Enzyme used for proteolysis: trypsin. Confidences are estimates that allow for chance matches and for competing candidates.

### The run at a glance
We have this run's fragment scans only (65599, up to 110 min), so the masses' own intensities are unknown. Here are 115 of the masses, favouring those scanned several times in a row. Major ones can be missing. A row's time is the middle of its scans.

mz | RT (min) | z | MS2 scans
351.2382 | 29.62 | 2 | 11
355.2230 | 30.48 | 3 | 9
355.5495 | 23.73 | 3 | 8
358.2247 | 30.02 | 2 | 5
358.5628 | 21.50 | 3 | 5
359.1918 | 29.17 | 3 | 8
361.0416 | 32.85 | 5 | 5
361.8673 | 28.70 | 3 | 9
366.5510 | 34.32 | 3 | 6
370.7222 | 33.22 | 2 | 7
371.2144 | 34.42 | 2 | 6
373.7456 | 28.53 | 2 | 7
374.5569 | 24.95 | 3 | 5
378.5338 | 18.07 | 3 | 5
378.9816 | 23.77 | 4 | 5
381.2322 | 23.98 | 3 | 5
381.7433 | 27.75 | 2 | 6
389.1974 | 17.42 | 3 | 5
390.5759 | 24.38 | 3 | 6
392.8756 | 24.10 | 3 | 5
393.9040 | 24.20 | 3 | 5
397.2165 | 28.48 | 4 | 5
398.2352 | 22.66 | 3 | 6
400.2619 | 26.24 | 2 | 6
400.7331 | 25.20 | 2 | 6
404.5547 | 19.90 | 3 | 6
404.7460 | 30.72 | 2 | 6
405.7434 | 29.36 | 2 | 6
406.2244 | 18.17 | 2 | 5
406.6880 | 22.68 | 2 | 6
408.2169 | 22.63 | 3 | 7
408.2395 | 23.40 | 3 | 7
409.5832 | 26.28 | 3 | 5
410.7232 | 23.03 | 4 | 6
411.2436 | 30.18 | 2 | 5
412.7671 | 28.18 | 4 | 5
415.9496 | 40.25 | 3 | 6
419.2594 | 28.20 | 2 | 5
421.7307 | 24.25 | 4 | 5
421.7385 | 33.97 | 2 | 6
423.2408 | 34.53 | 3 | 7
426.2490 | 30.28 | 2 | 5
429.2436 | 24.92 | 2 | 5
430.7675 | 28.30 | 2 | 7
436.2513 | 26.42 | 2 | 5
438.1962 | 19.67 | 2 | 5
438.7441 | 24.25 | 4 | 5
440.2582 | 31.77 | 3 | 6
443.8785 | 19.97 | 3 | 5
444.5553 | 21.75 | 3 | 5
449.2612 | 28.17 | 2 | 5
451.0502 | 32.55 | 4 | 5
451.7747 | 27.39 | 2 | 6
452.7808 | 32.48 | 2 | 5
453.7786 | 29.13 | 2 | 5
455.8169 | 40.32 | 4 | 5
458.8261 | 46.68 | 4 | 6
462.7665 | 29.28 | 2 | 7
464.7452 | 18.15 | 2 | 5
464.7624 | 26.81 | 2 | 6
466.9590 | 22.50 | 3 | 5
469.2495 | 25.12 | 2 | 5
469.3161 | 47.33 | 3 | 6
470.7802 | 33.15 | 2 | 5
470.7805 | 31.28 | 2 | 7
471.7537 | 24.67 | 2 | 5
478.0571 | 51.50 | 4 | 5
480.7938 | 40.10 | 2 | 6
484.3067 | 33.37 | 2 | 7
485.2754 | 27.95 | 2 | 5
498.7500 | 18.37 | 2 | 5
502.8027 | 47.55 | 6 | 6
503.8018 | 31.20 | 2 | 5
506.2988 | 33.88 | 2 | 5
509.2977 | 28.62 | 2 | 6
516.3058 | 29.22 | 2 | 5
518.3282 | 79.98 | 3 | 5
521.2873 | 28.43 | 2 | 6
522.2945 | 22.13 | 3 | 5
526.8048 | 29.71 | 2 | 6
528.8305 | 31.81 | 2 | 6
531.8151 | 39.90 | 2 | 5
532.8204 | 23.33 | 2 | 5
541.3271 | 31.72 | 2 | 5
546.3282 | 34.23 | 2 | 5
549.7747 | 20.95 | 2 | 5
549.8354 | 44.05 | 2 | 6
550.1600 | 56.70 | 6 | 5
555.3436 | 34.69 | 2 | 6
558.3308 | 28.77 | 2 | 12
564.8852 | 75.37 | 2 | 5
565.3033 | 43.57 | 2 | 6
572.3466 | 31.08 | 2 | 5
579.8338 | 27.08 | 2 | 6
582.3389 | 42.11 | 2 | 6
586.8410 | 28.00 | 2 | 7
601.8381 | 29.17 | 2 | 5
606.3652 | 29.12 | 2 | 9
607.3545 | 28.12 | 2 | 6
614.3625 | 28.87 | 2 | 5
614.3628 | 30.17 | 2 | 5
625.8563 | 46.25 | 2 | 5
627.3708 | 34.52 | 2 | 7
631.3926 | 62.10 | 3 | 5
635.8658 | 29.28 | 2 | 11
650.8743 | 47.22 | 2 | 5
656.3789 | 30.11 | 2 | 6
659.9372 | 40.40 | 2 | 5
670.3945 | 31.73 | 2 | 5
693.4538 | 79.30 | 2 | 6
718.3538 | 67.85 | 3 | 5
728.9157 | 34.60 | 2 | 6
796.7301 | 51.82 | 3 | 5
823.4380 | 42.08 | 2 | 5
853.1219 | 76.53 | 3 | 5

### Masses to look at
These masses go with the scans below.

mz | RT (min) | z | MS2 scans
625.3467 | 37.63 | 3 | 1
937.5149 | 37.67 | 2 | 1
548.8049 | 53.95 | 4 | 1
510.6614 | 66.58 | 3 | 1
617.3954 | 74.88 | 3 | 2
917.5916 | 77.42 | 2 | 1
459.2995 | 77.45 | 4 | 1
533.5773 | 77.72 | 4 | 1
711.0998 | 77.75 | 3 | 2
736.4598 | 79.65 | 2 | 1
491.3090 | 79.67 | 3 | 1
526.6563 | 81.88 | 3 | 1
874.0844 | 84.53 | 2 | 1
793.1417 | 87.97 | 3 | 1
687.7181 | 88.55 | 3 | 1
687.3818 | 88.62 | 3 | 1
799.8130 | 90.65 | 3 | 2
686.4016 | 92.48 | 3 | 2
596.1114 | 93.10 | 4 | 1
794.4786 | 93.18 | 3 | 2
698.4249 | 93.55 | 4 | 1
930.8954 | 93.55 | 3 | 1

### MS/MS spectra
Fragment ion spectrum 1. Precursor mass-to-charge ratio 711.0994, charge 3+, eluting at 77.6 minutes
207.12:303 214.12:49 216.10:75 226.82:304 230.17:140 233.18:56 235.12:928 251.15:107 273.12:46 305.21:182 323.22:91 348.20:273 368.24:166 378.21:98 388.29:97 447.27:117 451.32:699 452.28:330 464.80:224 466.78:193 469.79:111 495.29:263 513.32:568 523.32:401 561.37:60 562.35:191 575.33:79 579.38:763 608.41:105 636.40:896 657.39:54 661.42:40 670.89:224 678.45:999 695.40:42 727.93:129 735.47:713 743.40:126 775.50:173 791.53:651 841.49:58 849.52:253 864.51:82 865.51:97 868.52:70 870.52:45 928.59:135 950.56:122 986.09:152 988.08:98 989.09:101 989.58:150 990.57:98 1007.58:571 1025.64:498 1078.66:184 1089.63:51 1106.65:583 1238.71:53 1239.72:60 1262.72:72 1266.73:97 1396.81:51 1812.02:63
Assignments: {"207.12": "int PH-CO", "214.12": "int VN", "216.10": "int NT", "235.12": "int PH", "251.15": "int HL", "273.12": "int NTG", "305.21": "intact tag", "348.20": "int PHL", "447.27": "int VPHL", "451.32": "y1", "452.28": "b1", "464.80": "y5²⁺", "513.32": "y6²⁺", "523.32": "b2", "561.37": "y2-H2O", "562.35": "y2-NH3", "575.33": "int PHLVQ", "579.38": "y2", "608.41": "a3", "636.40": "b3", "661.42": "y3-NH3", "670.89": "b10²⁺", "678.45": "y3", "735.47": "b4", "791.53": "y4", "849.52": "b5", "928.59": "y5", "950.56": "b6", "989.58": "b7-H2O", "1007.58": "b7", "1025.64": "y6", "1078.66": "a8", "1089.63": "b8-NH3", "1106.65": "b8"}
Candidate: [+304.2071]-FALVNTGVPHLVQK[+304.2071]
Conf.: very high

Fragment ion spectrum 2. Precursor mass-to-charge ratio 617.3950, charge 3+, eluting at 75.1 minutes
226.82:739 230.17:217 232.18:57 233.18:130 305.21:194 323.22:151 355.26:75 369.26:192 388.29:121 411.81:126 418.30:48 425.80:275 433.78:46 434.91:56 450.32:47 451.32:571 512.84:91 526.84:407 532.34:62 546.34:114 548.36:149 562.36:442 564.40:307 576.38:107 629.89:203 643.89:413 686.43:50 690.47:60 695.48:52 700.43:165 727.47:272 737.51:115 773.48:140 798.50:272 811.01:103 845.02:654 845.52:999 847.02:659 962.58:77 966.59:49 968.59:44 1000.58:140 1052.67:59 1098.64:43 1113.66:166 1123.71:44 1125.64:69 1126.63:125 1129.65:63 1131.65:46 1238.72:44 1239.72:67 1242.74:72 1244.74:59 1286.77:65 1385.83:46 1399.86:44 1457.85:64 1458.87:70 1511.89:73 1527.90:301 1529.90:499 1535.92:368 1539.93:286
Assignments: {"305.21": "intact tag", "369.26": "b1²⁺", "425.80": "b2²⁺", "451.32": "y1", "526.84": "b3²⁺", "562.36": "b4²⁺", "564.40": "y2", "643.89": "b5²⁺", "700.43": "b6²⁺", "727.47": "y3", "737.51": "b1", "798.50": "y4", "1000.58": "y5", "1052.67": "b3", "1113.66": "y6", "1123.71": "b4", "1286.77": "b5", "1399.86": "b6"}
Candidate: [+304.2071]-K[+304.2071]LW[+15.9949]AYIK[+304.2071]
Conf.: high

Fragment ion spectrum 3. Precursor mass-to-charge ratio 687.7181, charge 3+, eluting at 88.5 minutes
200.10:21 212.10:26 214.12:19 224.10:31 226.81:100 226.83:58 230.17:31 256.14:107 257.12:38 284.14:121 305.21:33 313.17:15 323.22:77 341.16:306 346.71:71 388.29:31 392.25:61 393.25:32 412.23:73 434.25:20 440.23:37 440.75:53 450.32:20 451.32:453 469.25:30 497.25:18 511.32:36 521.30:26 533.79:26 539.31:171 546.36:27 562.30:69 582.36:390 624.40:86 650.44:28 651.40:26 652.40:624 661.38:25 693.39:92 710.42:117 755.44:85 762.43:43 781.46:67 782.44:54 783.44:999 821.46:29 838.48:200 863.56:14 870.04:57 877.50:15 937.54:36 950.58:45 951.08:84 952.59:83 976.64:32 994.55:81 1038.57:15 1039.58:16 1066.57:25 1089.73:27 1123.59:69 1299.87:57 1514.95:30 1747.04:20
Assignments: {"200.10": "int AQ", "214.12": "int GVG", "256.14": "int PW-CO", "257.12": "int GAQ", "284.14": "int PW", "305.21": "intact tag", "341.16": "int PWG", "392.25": "b1", "440.23": "int PWGV", "451.32": "y1", "497.25": "int PWGVG", "511.32": "a2", "521.30": "b2-H2O", "539.31": "b2", "582.36": "y2", "624.40": "a3", "652.40": "b3", "693.39": "y3-NH3", "710.42": "y3", "755.44": "a4", "781.46": "y4", "783.44": "b4", "821.46": "y5-NH3", "838.48": "y5", "937.54": "y6", "1038.57": "a6", "1039.58": "a6 iso1", "1066.57": "b6", "1123.59": "b7"}
Candidate: [+304.2071]-SFLMPWGVGAQMK[+304.2071] at M+1
Conf.: very high

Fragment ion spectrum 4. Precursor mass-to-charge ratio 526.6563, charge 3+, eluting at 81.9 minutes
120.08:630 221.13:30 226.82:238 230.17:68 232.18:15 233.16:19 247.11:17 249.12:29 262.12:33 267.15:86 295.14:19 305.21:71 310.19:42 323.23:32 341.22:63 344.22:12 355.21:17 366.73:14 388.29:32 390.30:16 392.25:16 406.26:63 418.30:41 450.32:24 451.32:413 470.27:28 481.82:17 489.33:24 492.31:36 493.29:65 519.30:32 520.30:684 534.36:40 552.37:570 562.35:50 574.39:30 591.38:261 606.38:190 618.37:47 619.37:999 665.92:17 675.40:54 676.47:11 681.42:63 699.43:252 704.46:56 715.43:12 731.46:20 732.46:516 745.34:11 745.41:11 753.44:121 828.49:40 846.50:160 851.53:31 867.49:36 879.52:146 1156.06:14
Assignments: {"120.08": "imm(F)", "221.13": "int FT-CO", "249.12": "int FT", "267.15": "int FF-CO", "295.14": "int FF", "305.21": "intact tag", "341.22": "y3-H2O²⁺", "406.26": "b1", "451.32": "y1", "492.31": "a2", "520.30": "b2", "534.36": "y2-H2O", "552.37": "y2", "591.38": "a3", "619.37": "b3", "681.42": "y3-H2O", "699.43": "y3", "704.46": "a4", "715.43": "b4-NH3", "732.46": "b4", "828.49": "y4-H2O", "846.50": "y4", "851.53": "a5", "879.52": "b5"}
Candidate: [+304.2071]-TNVLFFTK[+304.2071]
Conf.: very high

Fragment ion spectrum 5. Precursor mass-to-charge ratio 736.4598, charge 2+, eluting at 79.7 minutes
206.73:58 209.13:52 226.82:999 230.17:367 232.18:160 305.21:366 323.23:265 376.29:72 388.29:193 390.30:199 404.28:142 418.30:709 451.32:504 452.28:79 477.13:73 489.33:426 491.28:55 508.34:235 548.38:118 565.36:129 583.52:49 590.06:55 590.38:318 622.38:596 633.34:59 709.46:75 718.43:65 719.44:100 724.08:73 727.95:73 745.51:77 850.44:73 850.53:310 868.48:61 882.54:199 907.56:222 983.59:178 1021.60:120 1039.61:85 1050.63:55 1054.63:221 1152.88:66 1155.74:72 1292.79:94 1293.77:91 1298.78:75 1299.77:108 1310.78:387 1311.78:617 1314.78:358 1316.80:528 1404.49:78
Assignments: {"305.21": "intact tag", "390.30": "a1", "418.30": "b1", "451.32": "y1", "489.33": "b2", "565.36": "y2", "590.38": "b3", "622.38": "y3", "718.43": "y4-NH3", "719.44": "b4-H2O", "727.95": "precursor-NH3²⁺", "850.53": "b5", "882.54": "y5", "907.56": "b6", "983.59": "y6", "1021.60": "b7", "1054.63": "y7"}
Candidate: [+304.2071]-LATFLGNK[+304.2071]
Conf.: very high

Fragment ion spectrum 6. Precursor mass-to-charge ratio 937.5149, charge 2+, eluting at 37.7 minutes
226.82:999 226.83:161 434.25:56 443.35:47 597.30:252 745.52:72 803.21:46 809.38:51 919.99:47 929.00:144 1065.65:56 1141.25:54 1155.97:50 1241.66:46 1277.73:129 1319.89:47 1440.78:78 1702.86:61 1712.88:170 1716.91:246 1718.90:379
Assignments: {"434.25": "b1", "597.30": "y5", "809.38": "y7", "929.00": "precursor-NH3²⁺", "1065.65": "b4", "1277.73": "b6", "1440.78": "y10"}
Candidate: [+304.2071]-EAQK[+304.2071]PDTASYR
Conf.: high

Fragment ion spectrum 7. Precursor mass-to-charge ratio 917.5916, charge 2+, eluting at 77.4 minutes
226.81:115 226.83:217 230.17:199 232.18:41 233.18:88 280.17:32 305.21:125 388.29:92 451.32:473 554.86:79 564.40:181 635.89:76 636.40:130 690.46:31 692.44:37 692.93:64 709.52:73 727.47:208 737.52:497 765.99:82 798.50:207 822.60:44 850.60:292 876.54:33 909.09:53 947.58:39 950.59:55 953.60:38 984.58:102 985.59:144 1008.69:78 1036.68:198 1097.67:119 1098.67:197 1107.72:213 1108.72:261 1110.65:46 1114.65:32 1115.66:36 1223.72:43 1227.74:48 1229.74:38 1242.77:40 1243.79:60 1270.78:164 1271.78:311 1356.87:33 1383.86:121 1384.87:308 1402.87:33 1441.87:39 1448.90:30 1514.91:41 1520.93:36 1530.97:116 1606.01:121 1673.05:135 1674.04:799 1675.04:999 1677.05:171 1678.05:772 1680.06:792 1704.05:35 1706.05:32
Compared with scan 2, the neutral mass is about 15.99 Da lighter. The peaks in common include that scan's b1, y1, y2, y3 and y4. Moved by the same mass, divided by the ion's charge: scan 2's b3 to 1036.68, b4 to 1107.72, b5 to 1270.78, b5²⁺ to 635.89, b6 to 1383.86.
Assignments: {"305.21": "intact tag", "451.32": "y1", "564.40": "y2", "635.89": "b5²⁺", "692.44": "b6²⁺", "709.52": "a1", "727.47": "y3", "737.52": "b1", "798.50": "y4", "822.60": "a2", "850.60": "b2", "984.58": "y5", "1008.69": "a3", "1036.68": "b3", "1097.67": "y6", "1107.72": "b4", "1108.72": "b4 iso1", "1270.78": "b5", "1383.86": "b6"}
Candidate: [+304.2071]-K[+304.2071]LWAYIK[+304.2071]
Conf.: very high

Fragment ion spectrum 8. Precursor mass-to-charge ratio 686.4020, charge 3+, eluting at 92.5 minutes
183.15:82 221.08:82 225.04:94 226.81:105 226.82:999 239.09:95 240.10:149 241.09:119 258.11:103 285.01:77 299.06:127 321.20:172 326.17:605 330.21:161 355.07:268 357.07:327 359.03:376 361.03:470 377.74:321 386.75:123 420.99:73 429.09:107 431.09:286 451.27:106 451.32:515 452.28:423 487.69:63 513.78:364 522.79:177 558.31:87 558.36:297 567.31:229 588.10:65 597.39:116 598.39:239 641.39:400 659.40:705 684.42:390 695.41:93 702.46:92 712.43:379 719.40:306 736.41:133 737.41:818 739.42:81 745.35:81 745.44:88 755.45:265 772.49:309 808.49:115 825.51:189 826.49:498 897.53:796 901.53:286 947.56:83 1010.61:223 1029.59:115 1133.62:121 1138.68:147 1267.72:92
Assignments: {"326.17": "int PLD", "451.32": "y1", "452.28": "b1", "598.39": "y2", "695.41": "y3-NH3", "712.43": "y3", "719.40": "b4-H2O", "737.41": "b4", "808.49": "y4-NH3", "825.51": "y4", "947.56": "b6", "1133.62": "b8"}
Candidate: [+304.2071]-FPSTPLDAVLNFK[+304.2071]
Conf.: very high

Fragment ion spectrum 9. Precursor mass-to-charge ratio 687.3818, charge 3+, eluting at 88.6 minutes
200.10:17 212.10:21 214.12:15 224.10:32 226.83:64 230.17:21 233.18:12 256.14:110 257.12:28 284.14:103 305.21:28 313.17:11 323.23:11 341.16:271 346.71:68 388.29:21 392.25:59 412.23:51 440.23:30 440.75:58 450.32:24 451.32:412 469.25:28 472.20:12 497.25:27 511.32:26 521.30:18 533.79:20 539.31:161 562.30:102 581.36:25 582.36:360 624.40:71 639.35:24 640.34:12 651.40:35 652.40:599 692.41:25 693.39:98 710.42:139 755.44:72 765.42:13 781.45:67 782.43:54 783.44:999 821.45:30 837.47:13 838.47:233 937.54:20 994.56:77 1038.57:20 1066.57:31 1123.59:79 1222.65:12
Assignments: {"200.10": "int AQ", "214.12": "int GVG", "256.14": "int PW-CO", "257.12": "int GAQ", "284.14": "int PW", "305.21": "intact tag", "341.16": "int PWG", "392.25": "b1", "440.23": "int PWGV", "451.32": "y1", "472.20": "int MPWG", "497.25": "int PWGVG", "511.32": "a2", "521.30": "b2-H2O", "539.31": "b2", "582.36": "y2", "624.40": "a3", "639.35": "y9²⁺", "652.40": "b3", "692.41": "y3-H2O", "693.39": "y3-NH3", "710.42": "y3", "755.44": "a4", "765.42": "b4-H2O", "781.45": "y4", "783.44": "b4", "821.45": "y5-NH3", "838.47": "y5", "937.54": "y6", "994.56": "y7", "1038.57": "a6", "1066.57": "b6", "1123.59": "b7", "1222.65": "b8"}
Candidate: [+304.2071]-SFLMPWGVGAQMK[+304.2071]
Conf.: very high

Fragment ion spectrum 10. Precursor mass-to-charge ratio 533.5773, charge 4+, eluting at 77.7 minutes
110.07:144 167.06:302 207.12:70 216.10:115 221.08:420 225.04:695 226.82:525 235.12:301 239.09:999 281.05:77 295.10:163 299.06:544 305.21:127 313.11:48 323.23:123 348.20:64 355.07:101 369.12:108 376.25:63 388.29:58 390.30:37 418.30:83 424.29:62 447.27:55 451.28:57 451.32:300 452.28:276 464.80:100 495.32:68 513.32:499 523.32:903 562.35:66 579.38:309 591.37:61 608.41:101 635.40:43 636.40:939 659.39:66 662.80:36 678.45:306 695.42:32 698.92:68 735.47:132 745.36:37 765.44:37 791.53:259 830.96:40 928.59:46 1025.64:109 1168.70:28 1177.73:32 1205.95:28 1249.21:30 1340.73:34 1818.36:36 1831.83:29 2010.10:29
Same neutral mass as scan 1, in a different charge state and at about the same time. Shared peaks include scan 1's y1, y2, y3, y4, y5, y5²⁺, y6 and y6²⁺.
Assignments: {"110.07": "imm(H)", "207.12": "int PH-CO", "216.10": "int NT", "235.12": "int PH", "305.21": "intact tag", "348.20": "int PHL", "424.29": "a1", "447.27": "int VPHL", "451.32": "y1", "452.28": "b1", "464.80": "y5²⁺", "495.32": "a2", "513.32": "y6²⁺", "523.32": "b2", "562.35": "y2-NH3", "579.38": "y2", "591.37": "y8²⁺", "608.41": "a3", "636.40": "b3", "678.45": "y3", "698.92": "y10²⁺", "735.47": "b4", "791.53": "y4", "928.59": "y5", "1025.64": "y6"}
Candidate: [+304.2071]-FALVNTGVPHLVQK[+304.2071]
Conf.: very high

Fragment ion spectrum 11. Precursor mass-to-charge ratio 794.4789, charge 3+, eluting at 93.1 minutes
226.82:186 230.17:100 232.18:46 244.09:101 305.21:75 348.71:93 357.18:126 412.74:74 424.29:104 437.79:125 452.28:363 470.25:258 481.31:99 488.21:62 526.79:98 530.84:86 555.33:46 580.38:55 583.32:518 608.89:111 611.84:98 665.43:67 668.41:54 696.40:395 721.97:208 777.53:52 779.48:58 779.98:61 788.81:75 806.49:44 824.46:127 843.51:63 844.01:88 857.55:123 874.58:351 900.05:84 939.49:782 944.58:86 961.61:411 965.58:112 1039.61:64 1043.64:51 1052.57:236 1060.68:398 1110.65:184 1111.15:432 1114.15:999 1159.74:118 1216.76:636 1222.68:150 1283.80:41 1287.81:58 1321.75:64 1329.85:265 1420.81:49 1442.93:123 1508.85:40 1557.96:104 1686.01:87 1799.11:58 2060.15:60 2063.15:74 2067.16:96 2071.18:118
Assignments: {"244.09": "int QD", "305.21": "intact tag", "357.18": "int LQD", "424.29": "a1", "437.79": "y5²⁺", "452.28": "b1", "481.31": "y6²⁺", "488.21": "int MLQD", "530.84": "y7²⁺", "555.33": "a2", "580.38": "y8²⁺", "583.32": "b2", "608.89": "y9²⁺", "665.43": "y10²⁺", "668.41": "a3", "696.40": "b3", "721.97": "y11²⁺", "777.53": "y4", "779.48": "y12²⁺", "779.98": "y12²⁺ iso1", "788.81": "precursor-NH3³⁺", "824.46": "b4", "843.51": "y13²⁺", "844.01": "y13²⁺ iso1", "857.55": "y5-NH3", "874.58": "y5", "900.05": "y14²⁺", "939.49": "b5", "944.58": "y6-NH3", "961.61": "y6", "965.58": "y15²⁺", "1043.64": "y7-NH3", "1052.57": "b6", "1060.68": "y7", "1159.74": "y8", "1216.76": "y9", "1222.68": "b8", "1321.75": "b9", "1329.85": "y10", "1420.81": "b10", "1442.93": "y11", "1557.96": "y12", "1686.01": "y13", "1799.11": "y14"}
Candidate: [+304.2071]-FMLQDLLGVVSPGLK[+304.2071]R
Conf.: very high

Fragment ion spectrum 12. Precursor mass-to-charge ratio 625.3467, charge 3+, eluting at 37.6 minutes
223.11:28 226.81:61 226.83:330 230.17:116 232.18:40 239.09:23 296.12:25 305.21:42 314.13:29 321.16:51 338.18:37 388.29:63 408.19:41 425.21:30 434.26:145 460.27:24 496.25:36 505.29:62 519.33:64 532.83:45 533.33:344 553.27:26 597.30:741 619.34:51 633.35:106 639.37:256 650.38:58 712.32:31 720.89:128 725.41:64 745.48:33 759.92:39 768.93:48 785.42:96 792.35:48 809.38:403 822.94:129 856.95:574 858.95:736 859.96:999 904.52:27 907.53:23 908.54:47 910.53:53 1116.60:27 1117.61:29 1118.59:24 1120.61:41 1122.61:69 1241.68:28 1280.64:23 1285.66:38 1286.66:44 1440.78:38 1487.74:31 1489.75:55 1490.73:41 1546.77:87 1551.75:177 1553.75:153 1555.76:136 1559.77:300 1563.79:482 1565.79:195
Same neutral mass as scan 6, at another charge and at about the same time. Shared peaks include scan 6's b1, y5, y7 and y10.
Assignments: {"296.12": "int PDT-H2O", "305.21": "intact tag", "314.13": "int PDT", "321.16": "y2-NH3", "338.18": "y2", "408.19": "y3-NH3", "425.21": "y3", "434.26": "b1", "496.25": "y4", "505.29": "b2", "533.33": "b4²⁺", "597.30": "y5", "619.34": "precursor-H2O³⁺", "633.35": "b3", "639.37": "b6²⁺", "712.32": "y6", "720.89": "y10²⁺", "725.41": "b8²⁺", "759.92": "b9-H2O²⁺", "768.93": "b9²⁺", "792.35": "y7-NH3", "809.38": "y7", "1241.68": "y8", "1440.78": "y10"}
Candidate: [+304.2071]-EAQK[+304.2071]PDTASYR
Conf.: very high

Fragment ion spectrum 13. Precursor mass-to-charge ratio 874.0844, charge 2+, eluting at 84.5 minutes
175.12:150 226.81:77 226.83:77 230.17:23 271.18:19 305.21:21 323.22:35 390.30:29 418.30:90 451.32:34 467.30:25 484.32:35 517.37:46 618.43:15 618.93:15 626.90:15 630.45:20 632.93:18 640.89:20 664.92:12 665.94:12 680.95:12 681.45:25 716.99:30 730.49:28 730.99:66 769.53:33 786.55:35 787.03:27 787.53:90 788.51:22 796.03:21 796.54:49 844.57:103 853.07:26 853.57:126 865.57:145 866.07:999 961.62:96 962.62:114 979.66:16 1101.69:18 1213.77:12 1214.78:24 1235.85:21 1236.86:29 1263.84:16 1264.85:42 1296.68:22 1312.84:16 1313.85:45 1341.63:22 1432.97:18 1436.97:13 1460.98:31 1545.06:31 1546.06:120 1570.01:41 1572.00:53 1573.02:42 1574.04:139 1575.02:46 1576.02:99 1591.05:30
Assignments: {"175.12": "y1", "271.18": "y2-NH3", "305.21": "intact tag", "390.30": "a1", "418.30": "b1", "467.30": "y4-NH3", "484.32": "y4", "517.37": "b2", "630.45": "b3", "680.95": "b10²⁺", "730.49": "b11²⁺", "769.53": "b4-NH3", "786.55": "b4", "787.03": "b12²⁺", "865.57": "precursor-NH3²⁺", "961.62": "y9", "962.62": "y9 iso1", "979.66": "b6-NH3", "1213.77": "y11-NH3", "1235.85": "a9", "1236.86": "a9 iso1", "1263.84": "b9", "1312.84": "y12-NH3"}
Candidate: [+304.2071]-IVIRPLPGLPVIR
Conf.: very high

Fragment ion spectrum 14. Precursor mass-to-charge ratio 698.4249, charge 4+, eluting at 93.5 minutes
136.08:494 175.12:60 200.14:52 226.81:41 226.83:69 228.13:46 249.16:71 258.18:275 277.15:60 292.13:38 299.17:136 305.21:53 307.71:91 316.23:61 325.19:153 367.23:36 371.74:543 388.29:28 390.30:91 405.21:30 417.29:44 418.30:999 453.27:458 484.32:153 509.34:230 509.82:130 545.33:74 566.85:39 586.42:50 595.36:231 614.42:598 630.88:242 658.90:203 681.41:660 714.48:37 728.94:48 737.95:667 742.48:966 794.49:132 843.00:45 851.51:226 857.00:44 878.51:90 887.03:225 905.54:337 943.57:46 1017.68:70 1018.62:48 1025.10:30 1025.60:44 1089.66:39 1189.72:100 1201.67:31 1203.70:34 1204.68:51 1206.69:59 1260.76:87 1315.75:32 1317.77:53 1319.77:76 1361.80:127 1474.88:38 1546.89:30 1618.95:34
Assignments: {"136.08": "imm(Y)", "175.12": "y1", "200.14": "int VQ-CO", "228.13": "int VQ", "249.16": "int YL-CO", "277.15": "int YL", "292.13": "int QY", "299.17": "int LAN", "305.21": "intact tag", "325.19": "int PVQ", "390.30": "a1", "405.21": "int QYL", "418.30": "b1", "484.32": "y4", "509.34": "y6²⁺", "566.85": "y7²⁺", "586.42": "a3", "595.36": "y8²⁺", "614.42": "b3", "630.88": "y9²⁺", "681.41": "y10²⁺", "714.48": "a4", "728.94": "y11-H2O²⁺", "737.95": "y11²⁺", "742.48": "b4", "794.49": "y12²⁺", "843.00": "y13-NH3²⁺", "851.51": "y13²⁺", "878.51": "y14-NH3²⁺", "887.03": "y14²⁺", "905.54": "b5", "943.57": "y15²⁺", "1018.62": "b6", "1025.10": "y16²⁺", "1025.60": "y16²⁺ iso1", "1089.66": "b7", "1189.72": "y8", "1203.70": "b8", "1260.76": "y9", "1361.80": "y10", "1474.88": "y11"}
Candidate: [+304.2071]-IPVQYLANLLTAGDTK[+304.2071]PVLR
Conf.: very high

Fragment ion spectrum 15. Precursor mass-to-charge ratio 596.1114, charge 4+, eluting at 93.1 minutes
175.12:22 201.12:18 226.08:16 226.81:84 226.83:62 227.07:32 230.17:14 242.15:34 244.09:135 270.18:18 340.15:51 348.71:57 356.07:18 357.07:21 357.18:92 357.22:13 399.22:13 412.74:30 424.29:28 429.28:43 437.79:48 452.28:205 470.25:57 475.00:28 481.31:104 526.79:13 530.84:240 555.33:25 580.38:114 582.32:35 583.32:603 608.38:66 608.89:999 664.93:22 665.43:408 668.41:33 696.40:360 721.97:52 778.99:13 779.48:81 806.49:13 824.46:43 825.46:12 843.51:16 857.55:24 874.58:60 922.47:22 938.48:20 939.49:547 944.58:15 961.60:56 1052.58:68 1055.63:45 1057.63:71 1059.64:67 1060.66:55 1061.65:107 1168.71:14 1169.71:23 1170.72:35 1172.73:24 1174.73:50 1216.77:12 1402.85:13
Same neutral mass as scan 11, in a different charge state and at about the same time. Recurring here: that scan's y7²⁺, y8²⁺, y9, y9²⁺, y10²⁺, y11²⁺, y12²⁺ and y13²⁺.
Assignments: {"175.12": "y1", "242.15": "int LQ", "244.09": "int QD", "270.18": "int LGV", "357.18": "int LQD", "399.22": "int DLLG", "424.29": "a1", "429.28": "y5-NH3²⁺", "437.79": "y5²⁺", "452.28": "b1", "481.31": "y6²⁺", "530.84": "y7²⁺", "555.33": "a2", "580.38": "y8²⁺", "583.32": "b2", "608.89": "y9²⁺", "665.43": "y10²⁺", "668.41": "a3", "696.40": "b3", "721.97": "y11²⁺", "779.48": "y12²⁺", "824.46": "b4", "843.51": "y13²⁺", "857.55": "y5-NH3", "874.58": "y5", "922.47": "b5-NH3", "939.49": "b5", "944.58": "y6-NH3", "961.60": "y6", "1052.58": "b6", "1216.77": "y9"}
Candidate: [+304.2071]-FMLQDLLGVVSPGLK[+304.2071]R
Conf.: very high

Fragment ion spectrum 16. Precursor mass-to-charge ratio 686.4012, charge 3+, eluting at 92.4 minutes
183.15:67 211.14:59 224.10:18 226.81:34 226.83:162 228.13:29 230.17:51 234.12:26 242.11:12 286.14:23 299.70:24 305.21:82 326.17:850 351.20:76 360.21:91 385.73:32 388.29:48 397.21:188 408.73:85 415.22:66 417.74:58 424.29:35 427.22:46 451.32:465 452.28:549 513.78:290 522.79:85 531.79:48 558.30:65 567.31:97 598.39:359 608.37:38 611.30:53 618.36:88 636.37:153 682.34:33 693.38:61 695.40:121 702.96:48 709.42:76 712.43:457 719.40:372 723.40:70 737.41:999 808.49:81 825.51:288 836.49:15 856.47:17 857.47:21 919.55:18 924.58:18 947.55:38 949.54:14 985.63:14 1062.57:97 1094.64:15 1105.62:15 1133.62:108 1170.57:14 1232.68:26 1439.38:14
The same precursor as scan 8 and at about the same time. Recurring here: that scan's b1, b4, b6, b8, y1, y2, y3 and y4.
Assignments: {"183.15": "int PL-CO", "211.14": "int PL", "228.13": "int LN", "286.14": "int PST", "299.70": "y2²⁺", "305.21": "intact tag", "326.17": "int PLD", "397.21": "int PLDA", "424.29": "a1", "427.22": "int TPLD", "451.32": "y1", "452.28": "b1", "598.39": "y2", "608.37": "a3", "611.30": "int PSTPLD", "618.36": "b3-H2O", "636.37": "b3", "695.40": "y3-NH3", "709.42": "a4", "712.43": "y3", "719.40": "b4-H2O", "737.41": "b4", "808.49": "y4-NH3", "825.51": "y4", "919.55": "a6", "924.58": "y5", "947.55": "b6", "1062.57": "b7", "1105.62": "a8", "1133.62": "b8", "1232.68": "b9"}
Candidate: [+304.2071]-FPSTPLDAVLNFK[+304.2071]
Conf.: very high

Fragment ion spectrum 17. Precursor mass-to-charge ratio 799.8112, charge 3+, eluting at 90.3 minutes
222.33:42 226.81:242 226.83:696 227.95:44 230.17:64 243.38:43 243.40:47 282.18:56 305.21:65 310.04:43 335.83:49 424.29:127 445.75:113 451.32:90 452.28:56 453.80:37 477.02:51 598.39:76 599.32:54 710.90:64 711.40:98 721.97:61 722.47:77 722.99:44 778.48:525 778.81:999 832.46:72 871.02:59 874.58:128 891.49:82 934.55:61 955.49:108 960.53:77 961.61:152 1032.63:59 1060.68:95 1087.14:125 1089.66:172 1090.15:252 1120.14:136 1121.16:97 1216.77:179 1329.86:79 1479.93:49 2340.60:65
Compared with scan 15, the neutral mass is about 16.00 Da heavier. Recurring here: scan 15's b1, y5, y6, y9 and y11²⁺. Moved by the same mass: scan 15's b2 to 599.32, b5 to 955.49.
Assignments: {"305.21": "intact tag", "424.29": "a1", "452.28": "b1", "599.32": "b2", "721.97": "y11²⁺", "722.47": "y11²⁺ iso1", "778.48": "precursor-CH4SO³⁺", "778.81": "precursor-CH4SO³⁺ iso1", "874.58": "y5", "891.49": "b5-CH4SO", "955.49": "b5", "961.61": "y6", "1060.68": "y7", "1216.77": "y9", "1329.86": "y10"}
Candidate: [+304.2071]-FM[+15.9949]LQDLLGVVSPGLK[+304.2071]R
Conf.: very high

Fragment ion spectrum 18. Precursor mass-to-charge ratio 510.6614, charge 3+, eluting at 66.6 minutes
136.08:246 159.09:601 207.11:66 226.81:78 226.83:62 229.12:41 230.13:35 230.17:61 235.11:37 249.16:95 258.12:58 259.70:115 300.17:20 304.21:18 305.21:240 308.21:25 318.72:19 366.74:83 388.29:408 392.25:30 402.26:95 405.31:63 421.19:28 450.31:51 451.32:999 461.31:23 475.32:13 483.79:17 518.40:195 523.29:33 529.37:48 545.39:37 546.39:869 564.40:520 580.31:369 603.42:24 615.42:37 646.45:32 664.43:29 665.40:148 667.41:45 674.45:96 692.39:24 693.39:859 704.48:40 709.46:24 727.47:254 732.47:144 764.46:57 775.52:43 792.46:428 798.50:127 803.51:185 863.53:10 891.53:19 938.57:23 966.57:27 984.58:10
Relative to scan 7, this peptide measures about 304.21 Da lighter. Recurring here: that scan's y1, y2, y3, y4 and y5. Moved by the same mass, divided by the ion's charge: scan 7's b2 to 546.39, b3 to 732.47, b4 to 803.51, b5 to 966.57, b5²⁺ to 483.79.
Assignments: {"136.08": "imm(Y)", "159.09": "imm(W)", "207.11": "int AY-CO", "230.13": "int WA-CO", "235.11": "int AY", "258.12": "int WA", "300.17": "int LW", "305.21": "intact tag", "366.74": "b3²⁺", "402.26": "b4²⁺", "405.31": "a1", "421.19": "int WAY", "451.32": "y1", "483.79": "b5²⁺", "518.40": "a2", "529.37": "b2-NH3", "546.39": "b2", "564.40": "y2", "704.48": "a3", "709.46": "y3-H2O", "727.47": "y3", "732.47": "b3", "775.52": "a4", "798.50": "y4", "803.51": "b4", "938.57": "a5", "966.57": "b5", "984.58": "y5"}
Candidate: K[+304.2071]LWAYIK[+304.2071]
Conf.: moderate
Lower-ranked matches: [+304.2071]-KLWAYIK[+304.2071] (very low)
These differ only in where the modification sits.

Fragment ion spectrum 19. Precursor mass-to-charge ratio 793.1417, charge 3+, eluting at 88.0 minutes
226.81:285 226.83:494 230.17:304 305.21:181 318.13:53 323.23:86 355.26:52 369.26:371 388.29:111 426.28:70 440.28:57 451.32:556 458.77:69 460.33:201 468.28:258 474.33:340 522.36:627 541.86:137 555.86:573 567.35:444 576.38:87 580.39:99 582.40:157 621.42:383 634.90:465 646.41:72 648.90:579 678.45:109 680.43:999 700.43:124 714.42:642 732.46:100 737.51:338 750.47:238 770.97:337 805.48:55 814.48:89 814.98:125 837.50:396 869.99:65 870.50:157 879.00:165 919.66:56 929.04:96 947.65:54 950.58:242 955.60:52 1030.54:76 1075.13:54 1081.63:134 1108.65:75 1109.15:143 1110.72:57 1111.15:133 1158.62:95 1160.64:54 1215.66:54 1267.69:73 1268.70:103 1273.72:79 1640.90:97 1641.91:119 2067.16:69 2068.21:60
Assignments: {"305.21": "intact tag", "318.13": "int WM", "369.26": "b1²⁺", "451.32": "y1", "474.33": "b3²⁺", "522.36": "y2", "555.86": "b4²⁺", "621.42": "y3", "648.90": "b5²⁺", "714.42": "b6²⁺", "732.46": "y4-H2O", "737.51": "b1", "750.47": "y4", "770.97": "b7²⁺", "805.48": "b8-H2O²⁺", "814.48": "b8²⁺", "814.98": "b8²⁺ iso1", "837.50": "y5", "869.99": "b9-H2O²⁺", "879.00": "b9²⁺", "919.66": "a3", "947.65": "b3", "950.58": "y6", "1081.63": "y7", "1110.72": "b4", "1267.69": "y8", "1268.70": "y8 iso1", "1640.90": "y11", "1641.91": "y11 iso1"}
Candidate: [+304.2071]-K[+304.2071]PIYWMLSEVAK[+304.2071]
Conf.: very high

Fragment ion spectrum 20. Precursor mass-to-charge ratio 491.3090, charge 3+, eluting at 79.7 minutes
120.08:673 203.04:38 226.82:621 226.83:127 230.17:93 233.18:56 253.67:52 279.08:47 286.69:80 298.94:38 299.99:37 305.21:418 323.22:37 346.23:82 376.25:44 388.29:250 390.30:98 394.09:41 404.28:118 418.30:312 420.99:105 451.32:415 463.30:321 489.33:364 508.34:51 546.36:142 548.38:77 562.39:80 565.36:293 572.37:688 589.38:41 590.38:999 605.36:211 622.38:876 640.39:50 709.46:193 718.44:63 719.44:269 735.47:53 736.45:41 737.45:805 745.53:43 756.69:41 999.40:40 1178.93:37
The same neutral mass as scan 5, at another charge and at about the same time. Recurring here: scan 5's b1, b2, b3, y1, y2 and y3.
Assignments: {"120.08": "imm(F)", "305.21": "intact tag", "390.30": "a1", "418.30": "b1", "451.32": "y1", "489.33": "b2", "562.39": "a3", "565.36": "y2", "572.37": "b3-H2O", "590.38": "b3", "605.36": "y3-NH3", "622.38": "y3", "709.46": "a4", "718.44": "y4-NH3", "719.44": "b4-H2O", "735.47": "y4", "736.45": "precursor²⁺", "737.45": "b4"}
Candidate: [+304.2071]-LATFLGNK[+304.2071]
Conf.: very high

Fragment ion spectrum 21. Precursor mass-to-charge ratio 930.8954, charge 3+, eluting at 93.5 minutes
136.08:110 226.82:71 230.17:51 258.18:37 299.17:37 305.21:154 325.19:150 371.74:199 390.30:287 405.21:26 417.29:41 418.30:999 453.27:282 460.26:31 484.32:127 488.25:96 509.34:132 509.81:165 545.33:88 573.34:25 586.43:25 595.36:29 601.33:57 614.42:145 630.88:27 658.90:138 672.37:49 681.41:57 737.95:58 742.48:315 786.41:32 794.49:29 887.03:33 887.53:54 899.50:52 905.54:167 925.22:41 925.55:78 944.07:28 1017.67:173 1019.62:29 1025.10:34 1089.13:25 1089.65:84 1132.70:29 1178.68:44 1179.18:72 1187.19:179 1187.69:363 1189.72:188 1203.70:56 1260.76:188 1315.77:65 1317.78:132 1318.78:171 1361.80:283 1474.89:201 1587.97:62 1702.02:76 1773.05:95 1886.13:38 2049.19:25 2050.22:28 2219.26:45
Same neutral mass as scan 14, in a different charge state and at about the same time. Shared peaks include scan 14's y9²⁺, y10, y10²⁺, y11, y11²⁺, y12²⁺, y14²⁺ and y16²⁺.
Assignments: {"136.08": "imm(Y)", "299.17": "int LAN", "305.21": "intact tag", "325.19": "int PVQ", "390.30": "a1", "405.21": "int QYL", "418.30": "b1", "484.32": "y4", "488.25": "int PVQY", "509.34": "y6²⁺", "586.43": "a3", "595.36": "y8²⁺", "601.33": "int PVQYL", "614.42": "b3", "630.88": "y9²⁺", "672.37": "int PVQYLA", "681.41": "y10²⁺", "737.95": "y11²⁺", "742.48": "b4", "794.49": "y12²⁺", "887.03": "y14²⁺", "887.53": "b5-H2O", "905.54": "b5", "925.22": "precursor-NH3³⁺", "925.55": "precursor-NH3³⁺ iso1", "1017.67": "y6", "1025.10": "y16²⁺", "1089.13": "y17²⁺", "1132.70": "y7", "1178.68": "y19-NH3²⁺", "1179.18": "y19-NH3²⁺ iso1", "1187.19": "y19²⁺", "1187.69": "y19²⁺ iso1", "1189.72": "y8", "1203.70": "b8", "1260.76": "y9", "1361.80": "y10", "1474.89": "y11", "1587.97": "y12", "1702.02": "y13", "1773.05": "y14", "1886.13": "y15", "2049.19": "y16"}
Candidate: [+304.2071]-IPVQYLANLLTAGDTK[+304.2071]PVLR
Conf.: very high

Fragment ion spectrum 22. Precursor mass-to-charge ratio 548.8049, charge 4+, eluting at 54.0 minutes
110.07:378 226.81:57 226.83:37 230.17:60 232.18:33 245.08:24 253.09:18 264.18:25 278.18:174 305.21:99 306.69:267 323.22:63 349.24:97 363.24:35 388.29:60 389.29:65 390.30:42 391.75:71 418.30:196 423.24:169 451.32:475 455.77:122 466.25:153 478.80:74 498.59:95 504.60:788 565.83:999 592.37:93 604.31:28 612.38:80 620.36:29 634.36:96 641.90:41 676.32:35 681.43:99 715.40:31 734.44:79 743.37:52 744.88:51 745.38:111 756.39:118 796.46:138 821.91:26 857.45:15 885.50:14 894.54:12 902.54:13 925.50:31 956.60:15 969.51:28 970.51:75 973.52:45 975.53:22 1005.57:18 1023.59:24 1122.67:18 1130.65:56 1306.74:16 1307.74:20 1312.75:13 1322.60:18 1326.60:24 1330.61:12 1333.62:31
Assignments: {"110.07": "imm(H)", "245.08": "int ED", "253.09": "int DH", "305.21": "intact tag", "423.24": "b9³⁺", "451.32": "y1", "466.25": "b10³⁺", "504.60": "b11³⁺", "565.83": "b8²⁺", "634.36": "b9²⁺", "681.43": "y3", "715.40": "b4-NH3", "756.39": "b11²⁺", "796.46": "y4", "821.91": "b12²⁺", "902.54": "b6", "925.50": "y5", "1130.65": "b8"}
Candidate: [+304.2071]-RAAELGLDHEDMVK[+304.2071]
Conf.: very high

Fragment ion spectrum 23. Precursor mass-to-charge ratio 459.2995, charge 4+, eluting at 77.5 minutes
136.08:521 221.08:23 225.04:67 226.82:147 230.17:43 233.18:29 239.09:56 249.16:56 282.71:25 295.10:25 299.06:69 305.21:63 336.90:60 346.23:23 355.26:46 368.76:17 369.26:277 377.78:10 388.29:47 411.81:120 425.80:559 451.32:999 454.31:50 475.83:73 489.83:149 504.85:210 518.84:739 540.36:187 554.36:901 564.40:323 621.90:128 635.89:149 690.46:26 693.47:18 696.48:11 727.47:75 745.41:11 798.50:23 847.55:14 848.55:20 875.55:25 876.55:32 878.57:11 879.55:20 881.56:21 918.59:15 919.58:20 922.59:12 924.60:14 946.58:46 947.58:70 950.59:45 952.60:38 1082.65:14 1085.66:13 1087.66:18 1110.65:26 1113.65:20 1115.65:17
Same neutral mass as scan 7, at another charge and at about the same time. Recurring here: scan 7's b5²⁺, y1, y2, y3 and y4.
Assignments: {"136.08": "imm(Y)", "282.71": "y2²⁺", "305.21": "intact tag", "369.26": "b1²⁺", "425.80": "b2²⁺", "451.32": "y1", "518.84": "b3²⁺", "554.36": "b4²⁺", "564.40": "y2", "635.89": "b5²⁺", "727.47": "y3", "798.50": "y4"}
Candidate: [+304.2071]-K[+304.2071]LWAYIK[+304.2071]
Conf.: very high

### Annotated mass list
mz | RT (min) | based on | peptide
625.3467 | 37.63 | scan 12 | [+304.2071]-EAQK[+304.2071]PDTASYR
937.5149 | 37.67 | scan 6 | [+304.2071]-EAQK[+304.2071]PDTASYR
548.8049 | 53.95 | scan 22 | [+304.2071]-RAAELGLDHEDMVK[+304.2071]
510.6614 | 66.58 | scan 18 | K[+304.2071]LWAYIK[+304.2071] (uncertain)
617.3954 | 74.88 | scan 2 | [+304.2071]-K[+304.2071]LW[+15.9949]AYIK[+304.2071]
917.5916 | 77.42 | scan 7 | [+304.2071]-K[+304.2071]LWAYIK[+304.2071]
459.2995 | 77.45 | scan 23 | [+304.2071]-K[+304.2071]LWAYIK[+304.2071]
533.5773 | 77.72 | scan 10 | [+304.2071]-FALVNTGVPHLVQK[+304.2071]
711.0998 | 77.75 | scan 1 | [+304.2071]-FALVNTGVPHLVQK[+304.2071]
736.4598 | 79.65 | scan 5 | [+304.2071]-LATFLGNK[+304.2071]
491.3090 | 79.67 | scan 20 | [+304.2071]-LATFLGNK[+304.2071]
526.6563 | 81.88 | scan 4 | [+304.2071]-TNVLFFTK[+304.2071]
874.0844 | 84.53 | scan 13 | [+304.2071]-IVIRPLPGLPVIR
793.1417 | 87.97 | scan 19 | [+304.2071]-K[+304.2071]PIYWMLSEVAK[+304.2071]
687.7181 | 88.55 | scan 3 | [+304.2071]-SFLMPWGVGAQMK[+304.2071] at M+1
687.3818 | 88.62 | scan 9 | [+304.2071]-SFLMPWGVGAQMK[+304.2071]
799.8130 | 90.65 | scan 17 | [+304.2071]-FM[+15.9949]LQDLLGVVSPGLK[+304.2071]R
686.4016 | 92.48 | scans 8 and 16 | [+304.2071]-FPSTPLDAVLNFK[+304.2071]
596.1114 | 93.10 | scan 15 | [+304.2071]-FMLQDLLGVVSPGLK[+304.2071]R
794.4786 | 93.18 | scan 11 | [+304.2071]-FMLQDLLGVVSPGLK[+304.2071]R
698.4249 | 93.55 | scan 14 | [+304.2071]-IPVQYLANLLTAGDTK[+304.2071]PVLR
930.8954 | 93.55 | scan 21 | [+304.2071]-IPVQYLANLLTAGDTK[+304.2071]PVLR